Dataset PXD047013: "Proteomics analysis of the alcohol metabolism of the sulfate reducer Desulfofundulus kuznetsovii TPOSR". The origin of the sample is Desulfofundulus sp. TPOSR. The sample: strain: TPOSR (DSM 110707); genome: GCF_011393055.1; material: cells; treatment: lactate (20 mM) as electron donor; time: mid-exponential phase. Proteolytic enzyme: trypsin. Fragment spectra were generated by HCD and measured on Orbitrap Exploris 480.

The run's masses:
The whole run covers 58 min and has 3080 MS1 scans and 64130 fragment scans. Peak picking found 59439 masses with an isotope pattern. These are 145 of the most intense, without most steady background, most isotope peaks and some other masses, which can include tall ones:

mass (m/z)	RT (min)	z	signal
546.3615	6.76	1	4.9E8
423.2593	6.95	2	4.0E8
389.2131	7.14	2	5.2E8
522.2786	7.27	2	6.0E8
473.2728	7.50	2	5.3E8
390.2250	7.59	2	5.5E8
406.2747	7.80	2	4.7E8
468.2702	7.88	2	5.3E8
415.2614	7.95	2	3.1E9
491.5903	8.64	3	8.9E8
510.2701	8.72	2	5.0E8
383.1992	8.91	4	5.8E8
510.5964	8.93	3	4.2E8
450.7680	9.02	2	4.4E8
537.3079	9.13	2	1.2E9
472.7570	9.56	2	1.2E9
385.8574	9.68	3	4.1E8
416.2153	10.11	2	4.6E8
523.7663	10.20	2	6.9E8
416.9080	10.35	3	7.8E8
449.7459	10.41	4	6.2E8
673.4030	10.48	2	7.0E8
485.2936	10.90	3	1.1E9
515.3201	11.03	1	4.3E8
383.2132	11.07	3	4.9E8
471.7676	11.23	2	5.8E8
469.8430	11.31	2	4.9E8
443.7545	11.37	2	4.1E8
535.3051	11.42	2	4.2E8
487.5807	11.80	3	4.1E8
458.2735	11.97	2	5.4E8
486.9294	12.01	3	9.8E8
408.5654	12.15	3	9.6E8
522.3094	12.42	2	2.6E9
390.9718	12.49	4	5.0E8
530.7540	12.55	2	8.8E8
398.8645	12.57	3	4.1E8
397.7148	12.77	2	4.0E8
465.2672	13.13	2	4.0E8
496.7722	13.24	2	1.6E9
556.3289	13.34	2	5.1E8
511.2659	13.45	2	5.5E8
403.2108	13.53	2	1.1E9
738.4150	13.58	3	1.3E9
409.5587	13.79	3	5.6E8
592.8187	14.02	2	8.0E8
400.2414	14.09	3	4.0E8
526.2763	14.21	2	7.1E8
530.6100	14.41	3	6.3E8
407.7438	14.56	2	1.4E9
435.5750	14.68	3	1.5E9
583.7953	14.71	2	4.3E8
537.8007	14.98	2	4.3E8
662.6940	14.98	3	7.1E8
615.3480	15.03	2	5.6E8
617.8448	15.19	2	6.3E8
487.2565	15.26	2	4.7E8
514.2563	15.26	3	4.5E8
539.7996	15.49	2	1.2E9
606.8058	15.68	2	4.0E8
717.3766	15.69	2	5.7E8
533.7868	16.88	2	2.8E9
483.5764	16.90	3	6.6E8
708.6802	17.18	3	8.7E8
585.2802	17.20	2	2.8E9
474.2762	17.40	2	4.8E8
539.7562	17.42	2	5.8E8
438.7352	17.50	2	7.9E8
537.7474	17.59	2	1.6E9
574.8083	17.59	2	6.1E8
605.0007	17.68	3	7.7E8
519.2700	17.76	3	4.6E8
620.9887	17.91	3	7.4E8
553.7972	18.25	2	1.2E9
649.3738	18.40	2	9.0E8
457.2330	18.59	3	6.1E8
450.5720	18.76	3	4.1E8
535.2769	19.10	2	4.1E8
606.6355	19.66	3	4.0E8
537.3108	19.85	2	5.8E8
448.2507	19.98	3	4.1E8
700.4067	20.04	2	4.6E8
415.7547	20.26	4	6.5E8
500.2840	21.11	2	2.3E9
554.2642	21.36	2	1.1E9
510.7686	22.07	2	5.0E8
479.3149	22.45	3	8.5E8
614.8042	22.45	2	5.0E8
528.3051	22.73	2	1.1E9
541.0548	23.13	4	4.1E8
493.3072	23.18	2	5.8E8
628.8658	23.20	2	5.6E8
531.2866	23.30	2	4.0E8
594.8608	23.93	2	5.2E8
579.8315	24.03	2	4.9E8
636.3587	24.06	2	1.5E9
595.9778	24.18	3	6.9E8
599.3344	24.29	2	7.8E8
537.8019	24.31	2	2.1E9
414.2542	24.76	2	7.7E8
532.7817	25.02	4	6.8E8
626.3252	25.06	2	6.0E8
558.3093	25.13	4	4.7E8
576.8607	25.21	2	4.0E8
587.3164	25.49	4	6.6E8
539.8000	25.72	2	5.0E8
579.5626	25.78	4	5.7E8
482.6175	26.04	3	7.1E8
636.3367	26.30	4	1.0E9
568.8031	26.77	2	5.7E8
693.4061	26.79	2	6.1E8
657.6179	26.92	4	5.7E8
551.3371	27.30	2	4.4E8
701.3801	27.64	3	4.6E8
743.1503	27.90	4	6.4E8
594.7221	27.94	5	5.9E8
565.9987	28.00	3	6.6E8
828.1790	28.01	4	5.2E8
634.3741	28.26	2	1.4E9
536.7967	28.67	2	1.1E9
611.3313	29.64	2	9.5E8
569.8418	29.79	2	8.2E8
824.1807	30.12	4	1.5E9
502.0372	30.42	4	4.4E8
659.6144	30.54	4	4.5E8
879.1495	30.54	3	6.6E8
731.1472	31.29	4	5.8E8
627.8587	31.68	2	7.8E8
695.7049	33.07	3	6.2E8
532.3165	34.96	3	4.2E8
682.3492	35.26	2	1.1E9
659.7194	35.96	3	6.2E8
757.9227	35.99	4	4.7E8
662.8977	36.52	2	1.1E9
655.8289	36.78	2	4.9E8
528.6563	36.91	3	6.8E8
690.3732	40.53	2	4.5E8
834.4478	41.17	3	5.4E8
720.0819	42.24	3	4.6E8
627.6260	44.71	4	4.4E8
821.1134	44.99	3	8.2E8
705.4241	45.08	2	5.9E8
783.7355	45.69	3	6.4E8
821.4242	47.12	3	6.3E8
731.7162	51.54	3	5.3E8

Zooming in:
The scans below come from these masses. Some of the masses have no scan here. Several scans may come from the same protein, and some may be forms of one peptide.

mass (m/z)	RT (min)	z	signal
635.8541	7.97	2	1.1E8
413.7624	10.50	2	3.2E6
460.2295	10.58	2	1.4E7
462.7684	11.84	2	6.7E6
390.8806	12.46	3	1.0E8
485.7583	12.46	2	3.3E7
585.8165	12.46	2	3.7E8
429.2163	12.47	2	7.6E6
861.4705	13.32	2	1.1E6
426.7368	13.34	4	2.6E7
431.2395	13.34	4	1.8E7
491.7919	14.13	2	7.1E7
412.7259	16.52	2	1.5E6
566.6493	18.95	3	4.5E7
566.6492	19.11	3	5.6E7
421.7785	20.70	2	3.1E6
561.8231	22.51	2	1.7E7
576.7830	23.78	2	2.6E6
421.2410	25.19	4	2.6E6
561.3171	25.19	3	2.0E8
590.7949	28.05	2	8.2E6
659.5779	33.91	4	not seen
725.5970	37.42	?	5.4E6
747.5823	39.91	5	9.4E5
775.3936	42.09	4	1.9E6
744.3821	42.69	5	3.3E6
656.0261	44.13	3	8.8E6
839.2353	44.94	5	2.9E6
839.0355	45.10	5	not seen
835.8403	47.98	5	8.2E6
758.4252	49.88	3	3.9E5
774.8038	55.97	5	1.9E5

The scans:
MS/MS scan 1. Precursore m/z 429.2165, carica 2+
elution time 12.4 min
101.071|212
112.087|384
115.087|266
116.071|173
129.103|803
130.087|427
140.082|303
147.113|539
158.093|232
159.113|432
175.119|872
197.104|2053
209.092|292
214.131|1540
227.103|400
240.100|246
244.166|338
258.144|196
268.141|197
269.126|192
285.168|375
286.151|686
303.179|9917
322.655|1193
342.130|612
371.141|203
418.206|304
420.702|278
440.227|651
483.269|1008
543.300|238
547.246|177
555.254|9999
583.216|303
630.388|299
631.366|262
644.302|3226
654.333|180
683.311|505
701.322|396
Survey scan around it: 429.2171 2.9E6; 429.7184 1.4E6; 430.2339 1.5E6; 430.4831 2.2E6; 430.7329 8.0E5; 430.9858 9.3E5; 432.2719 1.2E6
Suggested sequence: GRPEDQR [very high, 99%]
From: Large ribosomal subunit protein uL30 (rpmD, A0A1M6G9H4, Desulfofundulus thermosubterraneus)
Explained peaks:
- 101.07: Imm-Q
- 112.09: Imm-R-NH3
- 158.09: y1-NH3
- 175.12: y1
- 197.10: b2-NH3
- 209.09: internal PE-H2O
- 214.13: b2
- 227.10: internal PE
- 269.13: b5-H2O^2
- 285.17: y2-H2O
- 286.15: y2-NH3
- 303.18: y2
- 322.66: y5^2
- 342.13: internal PED
- 418.21: y3
- 420.70: precursor-NH3^2
- 440.23: b4
- 547.25: y4
- 555.25: b5
- 644.30: y5
- 683.31: b6

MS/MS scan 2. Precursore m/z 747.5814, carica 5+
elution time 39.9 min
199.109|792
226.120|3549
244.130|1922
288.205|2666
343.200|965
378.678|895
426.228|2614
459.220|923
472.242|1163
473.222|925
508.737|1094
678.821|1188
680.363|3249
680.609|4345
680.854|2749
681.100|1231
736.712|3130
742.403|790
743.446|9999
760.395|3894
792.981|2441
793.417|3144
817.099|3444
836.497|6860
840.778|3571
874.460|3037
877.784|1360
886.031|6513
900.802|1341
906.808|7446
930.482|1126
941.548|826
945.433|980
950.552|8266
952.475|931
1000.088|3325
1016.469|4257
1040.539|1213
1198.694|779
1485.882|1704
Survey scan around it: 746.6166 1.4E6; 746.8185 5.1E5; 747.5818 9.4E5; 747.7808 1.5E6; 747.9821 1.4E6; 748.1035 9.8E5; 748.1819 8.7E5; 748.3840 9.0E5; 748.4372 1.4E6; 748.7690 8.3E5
Suggested sequence: GGPGMREM[+15.9949]LAPTAAVAGMGLDRDVALLTDGRFSGATR [low, 55%]; else GGPGM[+15.9949]REMLAPTAAVAGMGLDRDVALLTDGRFSGATR [very low, 35%]
From: Dihydroxy-acid dehydratase (ilvD, A0A1M6E5L9, Desulfofundulus thermosubterraneus)
Explained peaks, assuming the first:
- 426.23: y8^2
- 473.22: b9^2
- 508.74: b10^2
- 678.82: b14^2
- 736.71: y21^3
- 760.40: y22^3
- 793.42: y23^3
- 817.10: y24^3
- 840.78: y25^3
- 874.46: y26^3
- 906.81: y27^3
- 930.48: y28^3
- 945.43: b9
- 952.48: b10-CH4SO
- 1016.47: b10
Likely also present: GSVVEVSVPAGLLKYQIVDIR (3+), giving b3 244.13, y2 288.21, b4 343.20, b5 472.24, y6 743.45, y13 1485.88

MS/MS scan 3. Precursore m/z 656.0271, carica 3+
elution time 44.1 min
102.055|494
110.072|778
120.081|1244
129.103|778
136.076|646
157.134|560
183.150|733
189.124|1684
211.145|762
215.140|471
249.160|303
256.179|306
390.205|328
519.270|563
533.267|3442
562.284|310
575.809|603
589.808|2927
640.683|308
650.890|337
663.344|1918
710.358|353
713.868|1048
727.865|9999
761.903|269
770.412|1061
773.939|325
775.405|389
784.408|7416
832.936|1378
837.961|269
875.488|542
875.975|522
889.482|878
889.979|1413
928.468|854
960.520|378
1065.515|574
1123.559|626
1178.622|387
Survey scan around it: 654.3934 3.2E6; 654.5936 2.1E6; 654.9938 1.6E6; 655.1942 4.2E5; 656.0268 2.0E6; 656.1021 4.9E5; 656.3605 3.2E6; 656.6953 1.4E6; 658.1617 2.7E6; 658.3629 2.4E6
Suggested sequence: unknown

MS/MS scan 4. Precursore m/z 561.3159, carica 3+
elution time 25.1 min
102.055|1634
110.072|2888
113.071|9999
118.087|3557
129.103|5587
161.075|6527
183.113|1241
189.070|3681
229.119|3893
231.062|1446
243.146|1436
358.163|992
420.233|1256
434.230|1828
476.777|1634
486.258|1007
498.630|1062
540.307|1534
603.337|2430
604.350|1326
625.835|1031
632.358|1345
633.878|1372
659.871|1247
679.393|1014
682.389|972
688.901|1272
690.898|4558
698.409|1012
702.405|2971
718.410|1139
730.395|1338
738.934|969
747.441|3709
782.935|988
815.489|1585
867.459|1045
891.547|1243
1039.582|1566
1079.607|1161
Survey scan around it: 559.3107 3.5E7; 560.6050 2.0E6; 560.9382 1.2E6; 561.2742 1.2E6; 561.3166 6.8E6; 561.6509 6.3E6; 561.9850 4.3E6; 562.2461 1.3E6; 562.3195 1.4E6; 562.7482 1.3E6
Suggested sequence: GMINKVSHLVKVEEV [very high, 99%]
From: Large ribosomal subunit protein uL30 (rpmD, A0A1M6G9H4, Desulfofundulus thermosubterraneus)
Explained peaks:
- 102.06: Imm-E
- 110.07: Imm-H
- 118.09: y1
- 161.08: a2
- 189.07: b2
- 229.12: y2-H2O
- 243.15: internal NK
- 358.16: y3-H2O
- 434.23: b8^2
- 476.78: y8^2
- 486.26: internal KVEE
- 498.63: y13^3
- 540.31: b10^2
- 603.34: y5
- 604.35: b11^2
- 633.88: y11^2
- 682.39: y12-NH3^2
- 690.90: y12^2
- 702.41: y6
- 718.41: b13^2
- 730.40: b7
- 738.93: y13-NH3^2
- 747.44: y13^2
- 782.94: b14^2
- 815.49: y7
- 867.46: b8
- 1039.58: y9
- 1079.61: b10

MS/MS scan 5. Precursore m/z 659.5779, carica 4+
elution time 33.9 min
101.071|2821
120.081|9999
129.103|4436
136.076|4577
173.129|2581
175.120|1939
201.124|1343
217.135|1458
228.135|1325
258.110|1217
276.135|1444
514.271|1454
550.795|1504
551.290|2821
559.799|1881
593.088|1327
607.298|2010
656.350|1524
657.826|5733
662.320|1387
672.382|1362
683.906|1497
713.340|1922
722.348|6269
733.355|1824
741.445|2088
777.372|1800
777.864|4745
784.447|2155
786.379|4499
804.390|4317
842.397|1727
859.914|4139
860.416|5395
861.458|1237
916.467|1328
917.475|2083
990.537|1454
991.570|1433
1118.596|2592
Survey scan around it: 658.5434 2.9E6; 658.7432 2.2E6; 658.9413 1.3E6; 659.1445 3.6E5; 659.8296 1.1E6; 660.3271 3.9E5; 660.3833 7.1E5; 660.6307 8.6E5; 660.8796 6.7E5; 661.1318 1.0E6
Suggested sequence: unassigned

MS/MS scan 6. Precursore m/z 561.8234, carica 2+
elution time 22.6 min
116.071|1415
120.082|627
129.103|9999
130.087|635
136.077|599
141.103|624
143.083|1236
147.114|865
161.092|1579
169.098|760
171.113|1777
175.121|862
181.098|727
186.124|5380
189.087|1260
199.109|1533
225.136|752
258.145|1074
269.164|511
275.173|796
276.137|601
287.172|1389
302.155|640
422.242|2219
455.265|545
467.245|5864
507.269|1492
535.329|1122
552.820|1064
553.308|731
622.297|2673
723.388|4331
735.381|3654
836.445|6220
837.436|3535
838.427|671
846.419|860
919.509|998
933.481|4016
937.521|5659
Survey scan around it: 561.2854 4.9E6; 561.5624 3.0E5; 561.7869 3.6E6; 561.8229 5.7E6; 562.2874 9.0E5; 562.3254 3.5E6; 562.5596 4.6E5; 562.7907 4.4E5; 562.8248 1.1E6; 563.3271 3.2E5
Suggested sequence: GKTLGMIFQK [very high, 99%]
From: Ornithine carbamoyltransferase (SAMN02745219_02488, A0A1M6J1M7, Desulfofundulus thermosubterraneus)
Explained peaks:
- 120.08: Imm-F
- 129.10: y1-H2O
- 130.09: y1-NH3
- 147.11: y1
- 169.10: b2-NH3
- 186.12: b2
- 258.15: y2-NH3
- 269.16: b3-H2O
- 275.17: y2
- 287.17: b3
- 302.16: internal LGM
- 422.24: y3
- 535.33: y4
- 552.82: precursor-H2O^2
- 553.31: precursor-NH3^2
- 723.39: y6
- 919.51: y8-H2O
- 937.52: y8

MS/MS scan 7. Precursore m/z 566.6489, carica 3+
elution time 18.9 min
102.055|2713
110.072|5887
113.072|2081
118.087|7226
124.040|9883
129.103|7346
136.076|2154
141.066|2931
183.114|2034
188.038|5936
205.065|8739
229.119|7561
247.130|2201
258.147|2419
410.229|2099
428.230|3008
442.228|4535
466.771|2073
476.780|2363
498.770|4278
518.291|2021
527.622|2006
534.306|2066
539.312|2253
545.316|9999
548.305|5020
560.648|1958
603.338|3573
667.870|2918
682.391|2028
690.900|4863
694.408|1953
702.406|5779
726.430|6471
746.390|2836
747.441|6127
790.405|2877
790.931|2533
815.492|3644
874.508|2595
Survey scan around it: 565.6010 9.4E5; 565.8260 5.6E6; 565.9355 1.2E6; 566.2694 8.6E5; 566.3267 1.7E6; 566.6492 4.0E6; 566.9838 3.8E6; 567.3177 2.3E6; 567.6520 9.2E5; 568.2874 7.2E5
Relative to scan 4, the neutral mass is about 16.00 Da heavier. Recurring here: that scan's y1, y5, y6, y7, y8^2, y12^2 and y13^2. Moved by the same mass, divided by the ion's charge: that scan's b2 to 205.07, b7 to 746.39, b8^2 to 442.23, b10^2 to 548.31, b14^2 to 790.93.
Suggested sequence: GM[+15.9949]INKVSHLVKVEEV [very high, 99%]
From: Large ribosomal subunit protein uL30 (rpmD, A0A1M6G9H4, Desulfofundulus thermosubterraneus)
Explained peaks:
- 102.06: Imm-E
- 110.07: Imm-H
- 118.09: y1
- 141.07: b2-CH4SO
- 205.07: b2
- 229.12: y2-H2O
- 247.13: y2
- 442.23: b8^2
- 476.78: y8^2
- 498.77: b9^2
- 545.32: precursor-CH4SO^3
- 548.31: b10^2
- 560.65: precursor-H2O^3
- 603.34: y5
- 682.39: y12-NH3^2
- 690.90: y12^2
- 702.41: y6
- 746.39: b7
- 747.44: y13^2
- 790.93: b14^2
- 815.49: y7

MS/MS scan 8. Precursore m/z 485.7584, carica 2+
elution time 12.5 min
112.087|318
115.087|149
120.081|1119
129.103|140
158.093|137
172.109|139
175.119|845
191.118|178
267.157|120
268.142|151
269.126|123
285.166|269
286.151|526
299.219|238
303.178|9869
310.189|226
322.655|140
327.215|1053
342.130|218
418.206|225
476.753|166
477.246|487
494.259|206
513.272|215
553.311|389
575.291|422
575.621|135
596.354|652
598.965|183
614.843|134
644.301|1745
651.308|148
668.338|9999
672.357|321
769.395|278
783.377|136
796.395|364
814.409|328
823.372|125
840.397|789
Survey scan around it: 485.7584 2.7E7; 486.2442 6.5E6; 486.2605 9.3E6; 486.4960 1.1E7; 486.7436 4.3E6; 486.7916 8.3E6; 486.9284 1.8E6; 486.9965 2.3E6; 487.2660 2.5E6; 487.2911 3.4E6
Against scan 1, the neutral mass is about 113.08 Da heavier. The two peak together, so the shorter may have broken off the longer in the ion source. Shared peaks include scan 1's y1, y2, y3, y5 and y5^2. Moved by the same mass: scan 1's b2 to 327.22 (b3 here), b4 to 553.31 (b5 here), b5 to 668.34 (b6 here), b6 to 796.40 (b7 here).
Suggested sequence: IGRPEDQR [high, 95%]
From: Large ribosomal subunit protein uL30 (rpmD, A0A1M6G9H4, Desulfofundulus thermosubterraneus)
Explained peaks:
- 112.09: Imm-R-NH3
- 158.09: y1-NH3
- 175.12: y1
- 285.17: y2-H2O
- 286.15: y2-NH3
- 299.22: a3
- 303.18: y2
- 310.19: b3-NH3
- 322.66: y5^2
- 327.22: b3
- 342.13: internal PED
- 418.21: y3
- 476.75: precursor-H2O^2
- 477.25: precursor-NH3^2
- 553.31: b5
- 644.30: y5
- 651.31: b6-NH3
- 668.34: b6
- 783.38: y6-NH3
- 796.40: b7
- 840.40: y7-NH3

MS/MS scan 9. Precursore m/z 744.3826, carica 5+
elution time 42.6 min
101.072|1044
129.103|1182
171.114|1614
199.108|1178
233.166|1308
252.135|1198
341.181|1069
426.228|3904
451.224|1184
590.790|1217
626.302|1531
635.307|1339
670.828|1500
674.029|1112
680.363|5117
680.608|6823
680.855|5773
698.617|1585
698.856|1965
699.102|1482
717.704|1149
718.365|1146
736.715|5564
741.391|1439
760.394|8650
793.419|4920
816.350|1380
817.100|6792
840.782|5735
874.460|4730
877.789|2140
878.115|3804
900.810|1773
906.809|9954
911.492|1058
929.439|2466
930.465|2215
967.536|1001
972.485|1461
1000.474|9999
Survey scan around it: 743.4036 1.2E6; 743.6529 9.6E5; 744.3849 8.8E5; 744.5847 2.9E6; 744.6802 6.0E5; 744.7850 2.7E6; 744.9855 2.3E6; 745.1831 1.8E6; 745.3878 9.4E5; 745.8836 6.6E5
Suggested sequence: GGPGMREMLAPTAAVAGMGLDRDVALLTDGRFSGATR [high, 90%]
From: Dihydroxy-acid dehydratase (ilvD, A0A1M6E5L9, Desulfofundulus thermosubterraneus)
Explained peaks:
- 171.11: internal AV
- 199.11: internal PT
- 341.18: internal APTA
- 426.23: y8^2
- 590.79: b12-H2O^2
- 626.30: b13-H2O^2
- 635.31: b13^2
- 670.83: b14^2
- 674.03: y19^3
- 717.70: y20^3
- 736.72: y21^3
- 760.39: y22^3
- 793.42: y23^3
- 816.35: b8
- 817.10: y24^3
- 840.78: y25^3
- 874.46: y26^3
- 906.81: y27^3
- 929.44: b9
- 972.49: a10
- 1000.47: b10

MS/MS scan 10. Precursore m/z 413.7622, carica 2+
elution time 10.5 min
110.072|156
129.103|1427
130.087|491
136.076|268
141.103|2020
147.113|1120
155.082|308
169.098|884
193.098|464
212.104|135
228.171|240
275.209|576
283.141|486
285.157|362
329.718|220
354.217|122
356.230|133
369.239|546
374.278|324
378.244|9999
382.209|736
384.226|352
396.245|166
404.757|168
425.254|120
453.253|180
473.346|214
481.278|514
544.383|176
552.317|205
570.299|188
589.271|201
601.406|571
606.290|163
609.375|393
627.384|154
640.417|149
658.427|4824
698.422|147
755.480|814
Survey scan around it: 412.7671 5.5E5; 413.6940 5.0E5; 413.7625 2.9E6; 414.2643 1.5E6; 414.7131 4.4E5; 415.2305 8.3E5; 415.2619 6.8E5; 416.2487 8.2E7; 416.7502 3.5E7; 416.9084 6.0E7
Suggested sequence: APGGAVVKK [very high, 99%]
From: Dihydroxy-acid dehydratase (ilvD, A0A1M6E5L9, Desulfofundulus thermosubterraneus)
Explained peaks:
- 129.10: y1-H2O
- 130.09: y1-NH3
- 141.10: a2
- 147.11: y1
- 155.08: internal PG
- 169.10: b2
- 212.10: internal PGG
- 228.17: internal VK
- 275.21: y2
- 283.14: b4
- 285.16: internal GGAV
- 329.72: y7^2
- 374.28: y3
- 378.24: y8^2
- 382.21: internal PGGAV
- 404.76: precursor-H2O^2
- 473.35: y4
- 481.28: internal PGGAVV
- 544.38: y5
- 552.32: b7
- 601.41: y6
- 658.43: y7
- 755.48: y8

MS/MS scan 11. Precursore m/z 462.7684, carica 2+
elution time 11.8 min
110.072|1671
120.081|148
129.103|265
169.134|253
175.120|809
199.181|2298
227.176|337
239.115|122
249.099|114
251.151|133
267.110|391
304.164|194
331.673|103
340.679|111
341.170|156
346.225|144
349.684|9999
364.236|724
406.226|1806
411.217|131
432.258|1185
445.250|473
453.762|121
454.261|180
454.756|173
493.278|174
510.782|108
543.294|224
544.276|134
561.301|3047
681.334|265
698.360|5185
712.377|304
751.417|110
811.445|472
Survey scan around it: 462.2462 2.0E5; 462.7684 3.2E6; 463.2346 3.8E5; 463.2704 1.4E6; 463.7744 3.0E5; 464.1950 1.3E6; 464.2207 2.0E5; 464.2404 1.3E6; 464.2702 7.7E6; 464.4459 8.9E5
Suggested sequence: IHLAEVSR [low, 40%]; else IHLEAVSR [very low, 5%]
From: histidine kinase (GFC01_09765, A0A6N7ISL0, Desulfofundulus thermobenzoicus), if the peptide is right
Explained peaks, assuming the first:
- 110.07: Imm-H
- 175.12: y1
- 251.15: b2
- 346.23: b3-H2O
- 364.24: b3
- 406.23: y7^2
- 453.76: precursor-H2O^2
- 543.29: y5-H2O
- 544.28: y5-NH3
- 561.30: y5
- 811.45: y7

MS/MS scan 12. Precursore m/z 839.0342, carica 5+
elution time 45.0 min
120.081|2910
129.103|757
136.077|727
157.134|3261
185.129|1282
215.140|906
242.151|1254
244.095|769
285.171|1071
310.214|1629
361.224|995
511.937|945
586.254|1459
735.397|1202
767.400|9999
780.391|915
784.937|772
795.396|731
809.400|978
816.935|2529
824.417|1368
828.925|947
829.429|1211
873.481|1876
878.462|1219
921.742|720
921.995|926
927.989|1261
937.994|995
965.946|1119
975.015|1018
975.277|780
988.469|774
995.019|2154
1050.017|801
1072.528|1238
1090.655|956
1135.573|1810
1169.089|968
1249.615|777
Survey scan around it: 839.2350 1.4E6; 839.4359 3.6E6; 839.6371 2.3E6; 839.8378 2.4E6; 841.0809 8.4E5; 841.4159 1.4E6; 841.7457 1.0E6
Suggested sequence: ALGFVDQELERPMIGVVNSFNEIVPGHM[+15.9949]HLNEITAAVK [high, 90%]
From: Dihydroxy-acid dehydratase (ilvD, A0A1M6E5L9, Desulfofundulus thermosubterraneus)
Explained peaks:
- 120.08: Imm-F
- 129.10: y1-H2O
- 157.13: a2
- 185.13: b2
- 215.14: internal IT
- 242.15: b3
- 244.10: internal DQ
- 310.21: internal IVP
- 511.94: y14^3
- 735.40: y14-CH4SO^2
- 767.40: y14^2
- 784.94: y15-CH4SO^2
- 816.94: y15^2
- 828.93: b15^2
- 829.43: b15^2 M+1
- 873.48: y16^2
- 878.46: b16^2
- 927.99: b17^2
- 937.99: y17^2
- 995.02: y18^2
- 1169.09: y21^2

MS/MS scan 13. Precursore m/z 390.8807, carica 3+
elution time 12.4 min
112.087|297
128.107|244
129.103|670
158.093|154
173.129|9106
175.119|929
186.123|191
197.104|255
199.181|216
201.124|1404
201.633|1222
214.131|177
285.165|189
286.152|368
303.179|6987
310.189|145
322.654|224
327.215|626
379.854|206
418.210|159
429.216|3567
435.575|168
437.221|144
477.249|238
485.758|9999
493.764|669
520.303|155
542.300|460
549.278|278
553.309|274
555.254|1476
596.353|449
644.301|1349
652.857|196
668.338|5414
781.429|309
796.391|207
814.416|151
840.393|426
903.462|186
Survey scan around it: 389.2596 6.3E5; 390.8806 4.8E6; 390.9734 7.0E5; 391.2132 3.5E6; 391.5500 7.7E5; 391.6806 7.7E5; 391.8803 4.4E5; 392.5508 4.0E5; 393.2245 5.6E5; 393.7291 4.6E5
Against scan 8, the neutral mass is about 200.12 Da heavier. The two peak together, so the shorter may have broken off the longer in the ion source. Recurring here: scan 8's y1, y2, y3, y5 and y5^2.
Suggested sequence: SLIGRPEDQR [very high, 99%]
From: Large ribosomal subunit protein uL30 (rpmD, A0A1M6G9H4, Desulfofundulus thermosubterraneus)
Explained peaks:
- 112.09: Imm-R-NH3
- 158.09: y1-NH3
- 173.13: a2
- 175.12: y1
- 201.12: b2
- 214.13: internal GR
- 286.15: y2-NH3
- 303.18: y2
- 322.65: y5^2
- 327.22: internal IGR
- 418.21: y3
- 429.22: y7^2
- 477.25: y8-NH3^2
- 485.76: y8^2
- 542.30: y9^2
- 644.30: y5
- 840.39: y7-NH3

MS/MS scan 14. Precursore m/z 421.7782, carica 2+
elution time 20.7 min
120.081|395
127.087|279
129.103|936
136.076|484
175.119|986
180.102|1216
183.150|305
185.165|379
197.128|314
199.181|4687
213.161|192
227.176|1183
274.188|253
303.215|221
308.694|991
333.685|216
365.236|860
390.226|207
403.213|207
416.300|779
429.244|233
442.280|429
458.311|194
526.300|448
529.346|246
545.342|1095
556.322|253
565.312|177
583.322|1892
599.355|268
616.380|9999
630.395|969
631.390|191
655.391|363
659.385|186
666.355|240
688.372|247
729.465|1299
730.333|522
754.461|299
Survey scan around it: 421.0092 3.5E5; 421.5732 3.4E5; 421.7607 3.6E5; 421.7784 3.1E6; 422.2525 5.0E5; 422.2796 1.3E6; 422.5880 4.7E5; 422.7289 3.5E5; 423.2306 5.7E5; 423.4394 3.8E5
Suggested sequence: LIAELRK [high, 90%]
From: Electron transfer flavoprotein subunit alpha/FixB family protein (GFC01_14425, A0A6N7ITQ2, Desulfofundulus thermobenzoicus)
Explained peaks:
- 129.10: y1-H2O
- 199.18: a2
- 227.18: b2
- 303.22: y2
- 308.69: y5^2
- 365.24: y6^2
- 416.30: y3
- 545.34: y4
- 599.36: y5-NH3
- 616.38: y5
- 729.47: y6

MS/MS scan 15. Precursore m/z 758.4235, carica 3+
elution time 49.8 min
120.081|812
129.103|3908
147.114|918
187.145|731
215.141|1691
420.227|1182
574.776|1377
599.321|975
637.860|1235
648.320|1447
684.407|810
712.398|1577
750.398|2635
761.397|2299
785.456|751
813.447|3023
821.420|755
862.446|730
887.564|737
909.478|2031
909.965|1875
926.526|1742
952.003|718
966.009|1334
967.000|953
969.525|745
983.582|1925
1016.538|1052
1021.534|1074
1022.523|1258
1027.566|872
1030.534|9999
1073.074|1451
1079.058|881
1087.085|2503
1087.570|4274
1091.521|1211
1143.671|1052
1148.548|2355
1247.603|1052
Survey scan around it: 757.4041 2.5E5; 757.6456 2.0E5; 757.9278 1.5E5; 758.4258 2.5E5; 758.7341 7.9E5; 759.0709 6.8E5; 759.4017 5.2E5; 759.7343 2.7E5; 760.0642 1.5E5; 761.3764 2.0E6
Suggested sequence: unknown

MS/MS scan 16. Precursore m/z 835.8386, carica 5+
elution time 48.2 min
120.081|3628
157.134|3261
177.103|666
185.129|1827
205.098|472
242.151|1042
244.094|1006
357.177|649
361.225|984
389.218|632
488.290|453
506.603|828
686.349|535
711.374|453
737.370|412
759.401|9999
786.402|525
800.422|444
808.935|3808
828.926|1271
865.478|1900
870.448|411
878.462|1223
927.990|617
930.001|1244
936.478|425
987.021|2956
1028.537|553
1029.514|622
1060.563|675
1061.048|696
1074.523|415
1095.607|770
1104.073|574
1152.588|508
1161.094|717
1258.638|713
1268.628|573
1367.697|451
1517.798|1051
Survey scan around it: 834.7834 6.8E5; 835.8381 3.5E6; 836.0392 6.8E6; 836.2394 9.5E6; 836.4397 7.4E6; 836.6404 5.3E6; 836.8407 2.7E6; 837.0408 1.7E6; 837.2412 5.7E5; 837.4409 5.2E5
Relative to scan 12, this peptide measures about 15.98 Da lighter. Recurring here: scan 12's b2, b3, b15^2, b16^2 and b17^2. Moved by the same mass, divided by the ion's charge: that scan's y14^2 to 759.40, y14^3 to 506.60, y15^2 to 808.94, y16^2 to 865.48, y17^2 to 930.00.
Suggested sequence: ALGFVDQELERPMIGVVNSFNEIVPGHMHLNEITAAVK [high, 90%]
From: Dihydroxy-acid dehydratase (ilvD, A0A1M6E5L9, Desulfofundulus thermosubterraneus)
Explained peaks:
- 120.08: Imm-F
- 157.13: a2
- 177.10: internal GF-CO
- 185.13: b2
- 205.10: internal GF
- 242.15: b3
- 244.09: internal DQ
- 357.18: internal NEI
- 361.23: a4
- 389.22: b4
- 488.29: b5
- 506.60: y14^3
- 759.40: y14^2
- 800.42: b14^2
- 808.94: y15^2
- 828.93: b15^2
- 865.48: y16^2
- 878.46: b16^2
- 927.99: b17^2
- 930.00: y17^2
- 987.02: y18^2
- 1028.54: b19^2
- 1060.56: y19^2
- 1104.07: y20^2
- 1152.59: y21-NH3^2
- 1161.09: y21^2
- 1258.64: b11
- 1517.80: y14

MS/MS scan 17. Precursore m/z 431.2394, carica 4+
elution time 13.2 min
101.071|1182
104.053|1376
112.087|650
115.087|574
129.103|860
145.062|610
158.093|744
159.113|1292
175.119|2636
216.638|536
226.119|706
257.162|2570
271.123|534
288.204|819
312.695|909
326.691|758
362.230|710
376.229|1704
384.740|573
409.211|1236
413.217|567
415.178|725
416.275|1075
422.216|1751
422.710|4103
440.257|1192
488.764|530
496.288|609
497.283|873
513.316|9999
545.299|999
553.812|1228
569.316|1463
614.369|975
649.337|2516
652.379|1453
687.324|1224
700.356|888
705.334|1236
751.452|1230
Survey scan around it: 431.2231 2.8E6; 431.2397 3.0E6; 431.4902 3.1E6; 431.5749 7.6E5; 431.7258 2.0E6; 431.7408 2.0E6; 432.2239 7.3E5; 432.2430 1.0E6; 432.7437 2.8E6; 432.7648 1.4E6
Suggested sequence: KLHSSVVQNDTPQIR [very high, 99%]
From: Large ribosomal subunit protein uL30 (rpmD, A0A1M6G9H4, Desulfofundulus thermosubterraneus)
Explained peaks:
- 101.07: Imm-Q
- 112.09: Imm-R-NH3
- 158.09: y1-NH3
- 175.12: y1
- 226.12: internal PQ
- 257.16: y4^2
- 288.20: y2
- 326.69: b6^2
- 376.23: b7^2
- 413.22: y7-H2O^2
- 422.22: y7^2
- 440.26: b8^2
- 488.76: b9-NH3^2
- 496.29: y4-NH3
- 497.28: b9^2
- 513.32: y4
- 614.37: y5
- 652.38: b6
- 751.45: b7

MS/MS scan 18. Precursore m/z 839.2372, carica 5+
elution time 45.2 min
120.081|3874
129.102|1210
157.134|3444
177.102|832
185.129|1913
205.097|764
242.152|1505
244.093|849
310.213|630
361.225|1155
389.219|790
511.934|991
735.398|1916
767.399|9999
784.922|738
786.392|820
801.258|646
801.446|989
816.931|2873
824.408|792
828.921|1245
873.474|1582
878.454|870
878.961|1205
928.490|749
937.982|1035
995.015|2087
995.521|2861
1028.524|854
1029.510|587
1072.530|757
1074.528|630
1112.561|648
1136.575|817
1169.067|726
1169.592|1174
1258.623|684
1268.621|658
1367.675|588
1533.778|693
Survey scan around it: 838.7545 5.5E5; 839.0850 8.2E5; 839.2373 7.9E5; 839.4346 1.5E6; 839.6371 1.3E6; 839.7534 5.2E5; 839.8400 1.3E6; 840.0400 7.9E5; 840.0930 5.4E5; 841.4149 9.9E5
Suggested sequence: ALGFVDQELERPMIGVVNSFNEIVPGHM[+15.9949]HLNEITAAVK at M+1 [low, 50%]; else ALGFVDQELERPMIGVVNSFN[+0.9840]EIVP[+15.9949]GHMHLNEITAAVK [very low, 15%]; else ALGFVDQELERPMIGVVNSFN[+0.9840]EIVPGHM[+15.9949]HLNEITAAVK [very low, 15%]
From: Dihydroxy-acid dehydratase (ilvD, A0A1M6E5L9, Desulfofundulus thermosubterraneus), if the peptide is right
Explained peaks, assuming the first:
- 120.08: Imm-F
- 129.10: y1-H2O
- 157.13: a2
- 177.10: internal GF-CO
- 185.13: b2
- 205.10: internal GF
- 242.15: b3
- 244.09: internal DQ
- 310.21: internal IVP
- 361.23: a4
- 389.22: b4
- 511.93: y14^3
- 735.40: y14-CH4SO^2
- 767.40: y14^2
- 816.93: y15^2
- 828.92: b15^2
- 873.47: y16^2
- 878.45: b16^2
- 878.96: b16^2 M+1
- 937.98: y17^2
- 995.02: y18^2
- 995.52: y18^2 M+1
- 1028.52: b19^2
- 1169.07: y21^2
- 1258.62: b11
- 1268.62: b34^3
- 1533.78: y14

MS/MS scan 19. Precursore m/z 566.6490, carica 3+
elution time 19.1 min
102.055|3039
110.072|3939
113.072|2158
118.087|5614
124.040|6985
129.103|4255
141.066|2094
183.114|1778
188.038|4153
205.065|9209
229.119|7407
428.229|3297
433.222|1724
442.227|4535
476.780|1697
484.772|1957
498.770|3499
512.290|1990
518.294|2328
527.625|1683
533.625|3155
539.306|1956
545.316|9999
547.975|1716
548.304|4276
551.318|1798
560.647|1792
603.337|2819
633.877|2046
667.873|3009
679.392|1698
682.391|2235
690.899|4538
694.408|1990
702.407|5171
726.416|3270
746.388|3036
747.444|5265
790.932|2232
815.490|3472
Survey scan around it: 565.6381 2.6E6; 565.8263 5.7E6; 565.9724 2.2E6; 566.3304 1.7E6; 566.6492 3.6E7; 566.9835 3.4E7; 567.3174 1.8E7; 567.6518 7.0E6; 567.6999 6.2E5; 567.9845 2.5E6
Same precursor as scan 7 and at about the same time. Recurring here: scan 7's b14^2, y1, y5, y6, y7, y8^2, y12^2 and y13^2.
Suggested sequence: GM[+15.9949]INKVSHLVKVEEV [very high, 99%]
From: Large ribosomal subunit protein uL30 (rpmD, A0A1M6G9H4, Desulfofundulus thermosubterraneus)
Explained peaks:
- 102.06: Imm-E
- 110.07: Imm-H
- 118.09: y1
- 141.07: b2-CH4SO
- 205.07: b2
- 229.12: y2-H2O
- 433.22: b8-H2O^2
- 442.23: b8^2
- 476.78: y8^2
- 498.77: b9^2
- 545.32: precursor-CH4SO^3
- 548.30: b10^2
- 560.65: precursor-H2O^3
- 603.34: y5
- 633.88: y11^2
- 682.39: y12-NH3^2
- 690.90: y12^2
- 702.41: y6
- 746.39: b7
- 747.44: y13^2
- 790.93: b14^2
- 815.49: y7

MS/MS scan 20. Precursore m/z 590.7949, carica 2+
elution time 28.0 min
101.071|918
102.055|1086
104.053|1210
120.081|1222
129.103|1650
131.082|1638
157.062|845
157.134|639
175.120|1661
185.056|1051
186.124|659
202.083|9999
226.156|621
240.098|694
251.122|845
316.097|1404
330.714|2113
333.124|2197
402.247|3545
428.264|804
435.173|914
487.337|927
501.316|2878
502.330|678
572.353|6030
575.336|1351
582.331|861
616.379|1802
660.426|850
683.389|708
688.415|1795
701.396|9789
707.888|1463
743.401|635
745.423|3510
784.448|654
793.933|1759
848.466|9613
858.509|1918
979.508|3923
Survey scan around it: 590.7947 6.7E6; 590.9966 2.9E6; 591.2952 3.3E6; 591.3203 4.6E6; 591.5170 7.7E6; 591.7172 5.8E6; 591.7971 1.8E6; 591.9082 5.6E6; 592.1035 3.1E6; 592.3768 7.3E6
Suggested sequence: SNMFEAVGAVR [very high, 99%]
From: Dihydroxy-acid dehydratase (ilvD, A0A1M6E5L9, Desulfofundulus thermosubterraneus)
Explained peaks:
- 102.06: Imm-E
- 104.05: Imm-M
- 120.08: Imm-F
- 175.12: y1
- 185.06: b2-NH3
- 202.08: b2
- 316.10: b3-NH3
- 333.12: b3
- 402.25: y4
- 501.32: y5
- 572.35: y6
- 683.39: y7-H2O
- 701.40: y7
- 848.47: y8
- 979.51: y9

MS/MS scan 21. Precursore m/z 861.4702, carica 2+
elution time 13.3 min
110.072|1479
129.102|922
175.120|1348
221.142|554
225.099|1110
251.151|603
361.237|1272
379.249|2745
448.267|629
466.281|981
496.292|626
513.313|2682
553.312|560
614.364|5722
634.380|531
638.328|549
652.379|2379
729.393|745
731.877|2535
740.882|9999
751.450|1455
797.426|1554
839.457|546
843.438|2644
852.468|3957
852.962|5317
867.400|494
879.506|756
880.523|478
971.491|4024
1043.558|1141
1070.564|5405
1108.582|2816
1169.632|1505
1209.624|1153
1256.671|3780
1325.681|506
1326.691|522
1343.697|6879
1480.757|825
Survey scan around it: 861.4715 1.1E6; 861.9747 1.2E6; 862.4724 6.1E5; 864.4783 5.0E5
The same neutral mass as scan 17, in a different charge state and at about the same time. Recurring here: that scan's b6, b7, y1, y4 and y5.
Suggested sequence: KLHSSVVQNDTPQIR [very high, 99%]
From: Large ribosomal subunit protein uL30 (rpmD, A0A1M6G9H4, Desulfofundulus thermosubterraneus)
Explained peaks:
- 110.07: Imm-H
- 175.12: y1
- 225.10: internal HS
- 251.15: internal LH
- 361.24: b3-H2O
- 379.25: b3
- 448.27: b4-H2O
- 466.28: b4
- 496.29: y4-NH3
- 513.31: y4
- 553.31: b5
- 614.36: y5
- 652.38: b6
- 729.39: y6
- 731.88: y13-H2O^2
- 740.88: y13^2
- 751.45: b7
- 797.43: y14^2
- 843.44: y7
- 852.47: precursor-H2O^2
- 852.96: precursor-NH3^2
- 879.51: b8
- 971.49: y8
- 1070.56: y9
- 1108.58: b10
- 1169.63: y10
- 1209.62: b11
- 1256.67: y11
- 1325.68: y12-H2O
- 1326.69: y12-H2O M+1
- 1343.70: y12
- 1480.76: y13

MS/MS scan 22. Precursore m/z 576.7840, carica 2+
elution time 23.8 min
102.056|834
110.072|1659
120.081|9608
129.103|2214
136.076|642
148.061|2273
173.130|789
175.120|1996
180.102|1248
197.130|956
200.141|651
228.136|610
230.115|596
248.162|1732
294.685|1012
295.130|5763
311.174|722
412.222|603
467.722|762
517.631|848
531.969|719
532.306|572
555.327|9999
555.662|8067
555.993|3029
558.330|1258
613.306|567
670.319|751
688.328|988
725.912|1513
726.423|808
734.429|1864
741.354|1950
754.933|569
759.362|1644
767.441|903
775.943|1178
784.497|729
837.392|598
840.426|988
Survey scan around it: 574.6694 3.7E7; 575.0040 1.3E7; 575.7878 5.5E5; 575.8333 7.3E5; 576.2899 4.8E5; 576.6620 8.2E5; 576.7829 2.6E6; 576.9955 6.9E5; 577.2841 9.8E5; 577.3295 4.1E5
Suggested sequence: QVSSAGTGAVFE [high, 90%]
From: Dihydroxy-acid dehydratase (ilvD, A0A1M6E5L9, Desulfofundulus thermosubterraneus)
Explained peaks:
- 102.06: Imm-E
- 120.08: Imm-F
- 148.06: y1
- 200.14: a2
- 228.14: b2
- 230.12: internal AGT
- 295.13: y2
- 670.32: b8-H2O
- 688.33: b8
- 741.35: b9-H2O
- 759.36: b9
- 840.43: b10-H2O

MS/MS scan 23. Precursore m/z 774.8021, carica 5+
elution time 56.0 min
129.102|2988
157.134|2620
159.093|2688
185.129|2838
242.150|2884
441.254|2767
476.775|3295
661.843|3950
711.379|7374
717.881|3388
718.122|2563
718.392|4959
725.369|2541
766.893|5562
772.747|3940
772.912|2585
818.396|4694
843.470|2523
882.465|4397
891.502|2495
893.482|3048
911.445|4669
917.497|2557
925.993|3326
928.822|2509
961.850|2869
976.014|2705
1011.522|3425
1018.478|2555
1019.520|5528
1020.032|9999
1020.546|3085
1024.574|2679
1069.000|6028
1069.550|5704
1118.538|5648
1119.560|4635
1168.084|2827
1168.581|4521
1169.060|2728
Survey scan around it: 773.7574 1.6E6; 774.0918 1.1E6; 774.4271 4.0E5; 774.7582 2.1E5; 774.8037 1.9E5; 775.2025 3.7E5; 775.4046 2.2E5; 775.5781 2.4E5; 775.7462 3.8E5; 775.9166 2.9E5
Suggested sequence: IEILTDPVAAVAGADVVVTDVWASMGQEQESEQRKK [low, 60%]
From: Ornithine carbamoyltransferase (SAMN02745219_02488, A0A1M6J1M7, Desulfofundulus thermosubterraneus), if the peptide is right
Explained peaks:
- 129.10: y1-H2O
- 159.09: Imm-W
- 818.40: y14^2
- 911.45: y15^2
- 1018.48: y17^2
- 1069.00: y18^2
- 1118.54: y19^2
- 1168.08: y20^2
- 1168.58: y20^2 M+1

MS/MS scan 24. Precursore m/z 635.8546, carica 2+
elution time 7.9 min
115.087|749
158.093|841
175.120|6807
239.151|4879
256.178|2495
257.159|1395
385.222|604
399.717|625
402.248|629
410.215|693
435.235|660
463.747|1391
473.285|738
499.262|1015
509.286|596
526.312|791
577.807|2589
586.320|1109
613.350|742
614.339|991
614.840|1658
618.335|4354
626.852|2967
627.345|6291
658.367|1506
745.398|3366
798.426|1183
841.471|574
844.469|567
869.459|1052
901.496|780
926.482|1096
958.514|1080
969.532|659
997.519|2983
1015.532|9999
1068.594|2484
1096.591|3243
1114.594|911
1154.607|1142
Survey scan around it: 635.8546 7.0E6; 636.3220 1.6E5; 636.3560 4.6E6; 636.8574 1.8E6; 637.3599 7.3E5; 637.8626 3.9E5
Suggested sequence: RVQEELNQVR [very low, 35%]
From: histidine kinase (GFC01_09765, A0A6N7ISL0, Desulfofundulus thermobenzoicus), if the peptide is right
Explained peaks:
- 158.09: y1-NH3
- 175.12: y1
- 239.15: b2-NH3
- 256.18: b2
- 257.16: y2-NH3
- 385.22: y3-NH3
- 402.25: y3
- 435.24: b7^2
- 499.26: b8^2
- 626.85: precursor-H2O^2
- 627.35: precursor-NH3^2
- 869.46: b7
- 997.52: b8
- 1015.53: y8
- 1068.59: a9
- 1096.59: b9
- 1114.59: y9

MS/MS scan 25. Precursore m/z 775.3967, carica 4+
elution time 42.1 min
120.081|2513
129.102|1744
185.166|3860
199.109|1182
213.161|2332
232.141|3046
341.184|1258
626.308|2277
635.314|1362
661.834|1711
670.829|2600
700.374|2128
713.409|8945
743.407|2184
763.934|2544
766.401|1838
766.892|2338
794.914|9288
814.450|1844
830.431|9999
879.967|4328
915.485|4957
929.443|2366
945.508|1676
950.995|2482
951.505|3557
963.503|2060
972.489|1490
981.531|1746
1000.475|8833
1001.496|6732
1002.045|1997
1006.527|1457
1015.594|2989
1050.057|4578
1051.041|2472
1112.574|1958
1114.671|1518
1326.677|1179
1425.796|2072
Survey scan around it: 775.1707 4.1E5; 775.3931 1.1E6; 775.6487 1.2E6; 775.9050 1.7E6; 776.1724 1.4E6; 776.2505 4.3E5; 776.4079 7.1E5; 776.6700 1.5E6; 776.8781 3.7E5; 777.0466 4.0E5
Relative to scan 9, this peptide measures about 619.32 Da lighter. The peaks in common include scan 9's b9, b10, b13^2 and b14^2. Moved by the same mass, divided by the ion's charge: scan 9's y27^3 to 700.37 (y21^3 here).
Suggested sequence: GGPGMREMLAPTAAVAGMGLDRDVALLTDGR [high, 90%]
From: Dihydroxy-acid dehydratase (ilvD, A0A1M6E5L9, Desulfofundulus thermosubterraneus)
Explained peaks:
- 199.11: internal PT
- 232.14: y2
- 341.18: internal APTA
- 626.31: b13-H2O^2
- 635.31: b13^2
- 670.83: b14^2
- 700.37: y21^3
- 766.40: y14^2
- 794.91: y15^2
- 830.43: y16^2
- 879.97: y17^2
- 915.49: y18^2
- 929.44: b9
- 951.00: y19^2
- 951.51: y19^2 M+1
- 1000.48: b10
- 1050.06: y21^2

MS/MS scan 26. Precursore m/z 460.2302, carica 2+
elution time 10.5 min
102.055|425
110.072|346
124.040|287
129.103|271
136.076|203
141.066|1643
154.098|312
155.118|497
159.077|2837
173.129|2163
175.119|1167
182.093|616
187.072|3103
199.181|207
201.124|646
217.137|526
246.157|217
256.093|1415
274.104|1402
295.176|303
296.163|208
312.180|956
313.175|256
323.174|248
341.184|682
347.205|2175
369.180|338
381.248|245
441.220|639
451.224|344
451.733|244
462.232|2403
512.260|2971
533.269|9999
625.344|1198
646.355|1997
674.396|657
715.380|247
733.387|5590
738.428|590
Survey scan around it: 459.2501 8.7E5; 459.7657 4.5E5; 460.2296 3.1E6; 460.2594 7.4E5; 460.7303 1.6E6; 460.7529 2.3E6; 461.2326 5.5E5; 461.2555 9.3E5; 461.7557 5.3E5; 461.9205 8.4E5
Suggested sequence: GESIADTAR [very high, 99%]
From: Ornithine carbamoyltransferase (SAMN02745219_02488, A0A1M6J1M7, Desulfofundulus thermosubterraneus)
Explained peaks:
- 102.06: Imm-E
- 159.08: a2
- 173.13: internal SI-CO
- 175.12: y1
- 187.07: b2
- 201.12: internal SI
- 246.16: y2
- 256.09: b3-H2O
- 274.10: b3
- 347.21: y3
- 369.18: b4-H2O
- 451.22: precursor-H2O^2
- 462.23: y4
- 533.27: y5
- 646.36: y6
- 715.38: y7-H2O
- 733.39: y7

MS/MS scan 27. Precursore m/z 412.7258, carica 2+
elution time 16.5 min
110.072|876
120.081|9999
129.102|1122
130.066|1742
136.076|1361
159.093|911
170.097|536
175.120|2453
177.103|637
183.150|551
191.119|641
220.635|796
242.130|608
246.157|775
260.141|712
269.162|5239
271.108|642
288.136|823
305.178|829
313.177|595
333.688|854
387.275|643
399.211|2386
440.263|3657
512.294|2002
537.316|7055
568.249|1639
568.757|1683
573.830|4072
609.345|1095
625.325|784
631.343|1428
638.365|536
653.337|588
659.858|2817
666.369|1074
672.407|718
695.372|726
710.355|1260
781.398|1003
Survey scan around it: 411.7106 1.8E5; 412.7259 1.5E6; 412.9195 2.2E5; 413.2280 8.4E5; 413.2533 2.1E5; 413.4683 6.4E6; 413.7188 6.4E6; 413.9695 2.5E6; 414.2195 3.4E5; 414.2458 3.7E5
Suggested sequence: WTPPAPR [high, 95%]
From: Dihydroxy-acid dehydratase (ilvD, A0A1M6E5L9, Desulfofundulus thermosubterraneus)
Explained peaks:
- 159.09: Imm-W
- 175.12: y1
- 220.64: y4^2
- 260.14: a2
- 269.16: y5^2
- 288.14: b2
- 440.26: y4
- 537.32: y5
- 638.37: y6

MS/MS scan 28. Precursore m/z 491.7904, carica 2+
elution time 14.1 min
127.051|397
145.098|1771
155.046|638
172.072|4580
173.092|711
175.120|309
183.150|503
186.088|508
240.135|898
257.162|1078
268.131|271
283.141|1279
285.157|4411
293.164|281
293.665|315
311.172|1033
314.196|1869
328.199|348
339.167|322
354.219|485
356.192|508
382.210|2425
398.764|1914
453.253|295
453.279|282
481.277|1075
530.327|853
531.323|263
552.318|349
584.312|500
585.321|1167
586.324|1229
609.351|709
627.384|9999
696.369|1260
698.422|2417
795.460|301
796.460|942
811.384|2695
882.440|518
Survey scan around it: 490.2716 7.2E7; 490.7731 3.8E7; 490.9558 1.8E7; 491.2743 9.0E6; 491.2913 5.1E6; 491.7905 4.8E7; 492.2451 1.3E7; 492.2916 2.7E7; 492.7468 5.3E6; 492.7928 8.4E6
Suggested sequence: GNLAPGGAVVK [high, 90%]
From: Dihydroxy-acid dehydratase (ilvD, A0A1M6E5L9, Desulfofundulus thermosubterraneus)
Explained peaks:
- 155.05: b2-NH3
- 172.07: b2
- 186.09: internal GGA
- 257.16: a3
- 268.13: b3-NH3
- 283.14: internal APGG
- 285.16: b3
- 314.20: y7^2
- 328.20: a4
- 339.17: b4-NH3
- 356.19: b4
- 382.21: internal PGGAV
- 481.28: internal PGGAVV
- 530.33: y6
- 627.38: y7
- 698.42: y8

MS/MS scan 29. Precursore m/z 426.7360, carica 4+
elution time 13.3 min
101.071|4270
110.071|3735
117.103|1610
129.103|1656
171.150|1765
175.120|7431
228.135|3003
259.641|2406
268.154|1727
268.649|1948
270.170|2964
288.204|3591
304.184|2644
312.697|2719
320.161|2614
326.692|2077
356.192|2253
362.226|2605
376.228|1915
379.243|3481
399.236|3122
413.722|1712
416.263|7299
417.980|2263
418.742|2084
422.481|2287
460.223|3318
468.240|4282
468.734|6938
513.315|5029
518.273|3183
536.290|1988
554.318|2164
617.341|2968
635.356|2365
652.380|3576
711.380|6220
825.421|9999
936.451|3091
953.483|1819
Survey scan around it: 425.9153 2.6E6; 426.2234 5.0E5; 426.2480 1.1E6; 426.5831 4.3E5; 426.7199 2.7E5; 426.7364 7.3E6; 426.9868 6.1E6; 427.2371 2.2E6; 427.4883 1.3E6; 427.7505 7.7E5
Compared with scan 21, this peptide measures about 18.01 Da lighter. The peaks in common include scan 21's b3, b6, y1 and y4. Shifted by that mass: scan 21's y6 to 711.38, y7 to 825.42, y8 to 953.48.
Suggested sequence: KLHSSVVQNDT[-18.0106]PQIR [low, 50%]; else KLHSSVVQND[-18.0106]TPQIR [very low, 35%]
From: Large ribosomal subunit protein uL30 (rpmD, A0A1M6G9H4, Desulfofundulus thermosubterraneus)
Explained peaks, assuming the first:
- 101.07: Imm-Q
- 110.07: Imm-H
- 175.12: y1
- 228.14: internal VQ
- 268.15: b5-H2O^2
- 268.65: b5-NH3^2
- 288.20: y2
- 326.69: b6^2
- 356.19: y6^2
- 376.23: b7^2
- 379.24: b3
- 399.24: y3-NH3
- 416.26: y3
- 422.48: precursor-NH3^4
- 468.24: y8-H2O^2
- 468.73: y8-NH3^2
- 513.32: y4
- 536.29: b5-NH3
- 635.36: b6-NH3
- 652.38: b6
- 711.38: y6
- 825.42: y7
- 936.45: y8-NH3
- 953.48: y8

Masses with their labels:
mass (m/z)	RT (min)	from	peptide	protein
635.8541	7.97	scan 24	RVQEELNQVR (only a guess)	histidine kinase (A0A6N7ISL0), if the peptide is right
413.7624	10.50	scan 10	APGGAVVKK	ilvD
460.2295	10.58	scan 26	GESIADTAR	Ornithine carbamoyltransferase (A0A1M6J1M7)
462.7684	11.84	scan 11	IHLAEVSR (only a guess)	histidine kinase (A0A6N7ISL0), if the peptide is right
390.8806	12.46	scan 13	SLIGRPEDQR	rpmD
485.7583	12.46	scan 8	IGRPEDQR	rpmD
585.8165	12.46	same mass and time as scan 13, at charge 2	SLIGRPEDQR	rpmD
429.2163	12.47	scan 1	GRPEDQR	rpmD
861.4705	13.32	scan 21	KLHSSVVQNDTPQIR	rpmD
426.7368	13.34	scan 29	KLHSSVVQNDT[-18.0106]PQIR (site uncertain)	rpmD
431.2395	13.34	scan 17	KLHSSVVQNDTPQIR	rpmD
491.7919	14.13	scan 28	GNLAPGGAVVK	ilvD
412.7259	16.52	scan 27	WTPPAPR	ilvD
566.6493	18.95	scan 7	GM[+15.9949]INKVSHLVKVEEV	rpmD
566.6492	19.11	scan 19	GM[+15.9949]INKVSHLVKVEEV	rpmD
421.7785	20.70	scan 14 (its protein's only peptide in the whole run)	LIAELRK	Electron transfer flavoprotein subunit alpha/FixB family protein (A0A6N7ITQ2) (rests on one peptide)
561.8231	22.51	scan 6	GKTLGMIFQK	Ornithine carbamoyltransferase (A0A1M6J1M7)
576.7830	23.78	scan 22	QVSSAGTGAVFE	ilvD
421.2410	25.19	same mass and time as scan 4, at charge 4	GMINKVSHLVKVEEV	rpmD
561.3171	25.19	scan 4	GMINKVSHLVKVEEV	rpmD
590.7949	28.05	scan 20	SNMFEAVGAVR	ilvD
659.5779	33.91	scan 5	unknown	-
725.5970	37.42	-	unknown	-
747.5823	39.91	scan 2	GGPGMREM[+15.9949]LAPTAAVAGMGLDRDVALLTDGRFSGATR (site uncertain)	ilvD
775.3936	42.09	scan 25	GGPGMREMLAPTAAVAGMGLDRDVALLTDGR	ilvD
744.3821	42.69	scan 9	GGPGMREMLAPTAAVAGMGLDRDVALLTDGRFSGATR	ilvD
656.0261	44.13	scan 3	unknown	-
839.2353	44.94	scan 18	ALGFVDQELERPMIGVVNSFNEIVPGHM[+15.9949]HLNEITAAVK at M+1 (uncertain)	ilvD, if the peptide is right
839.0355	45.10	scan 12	ALGFVDQELERPMIGVVNSFNEIVPGHM[+15.9949]HLNEITAAVK	ilvD
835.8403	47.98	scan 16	ALGFVDQELERPMIGVVNSFNEIVPGHMHLNEITAAVK	ilvD
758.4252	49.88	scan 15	unknown	-
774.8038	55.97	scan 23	IEILTDPVAAVAGADVVVTDVWASMGQEQESEQRKK (uncertain)	Ornithine carbamoyltransferase (A0A1M6J1M7), if the peptide is right

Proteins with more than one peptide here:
- Scans 1, 4, 7, 8, 13, 17, 19, 21 and 29: 5 peptides of Large ribosomal subunit protein uL30 (rpmD, A0A1M6G9H4, Desulfofundulus thermosubterraneus). These scans cover residues 11-20 and 30-59 of its 59 residues.
- Scans 2, 9, 10, 12, 16, 20, 22, 25, 27 and 28: 8 peptides of Dihydroxy-acid dehydratase (ilvD, A0A1M6E5L9, Desulfofundulus thermosubterraneus). These scans cover residues 21-58, 158-168, 378-389, 436-472, 523-529 and 541-552 of its 552 residues. Scan 18 may belong here too.
- Scans 6 and 26: 2 peptides of Ornithine carbamoyltransferase (SAMN02745219_02488, A0A1M6J1M7, Desulfofundulus thermosubterraneus). These scans cover residues 46-55 and 88-96 of its 311 residues. Scan 23 may belong here too.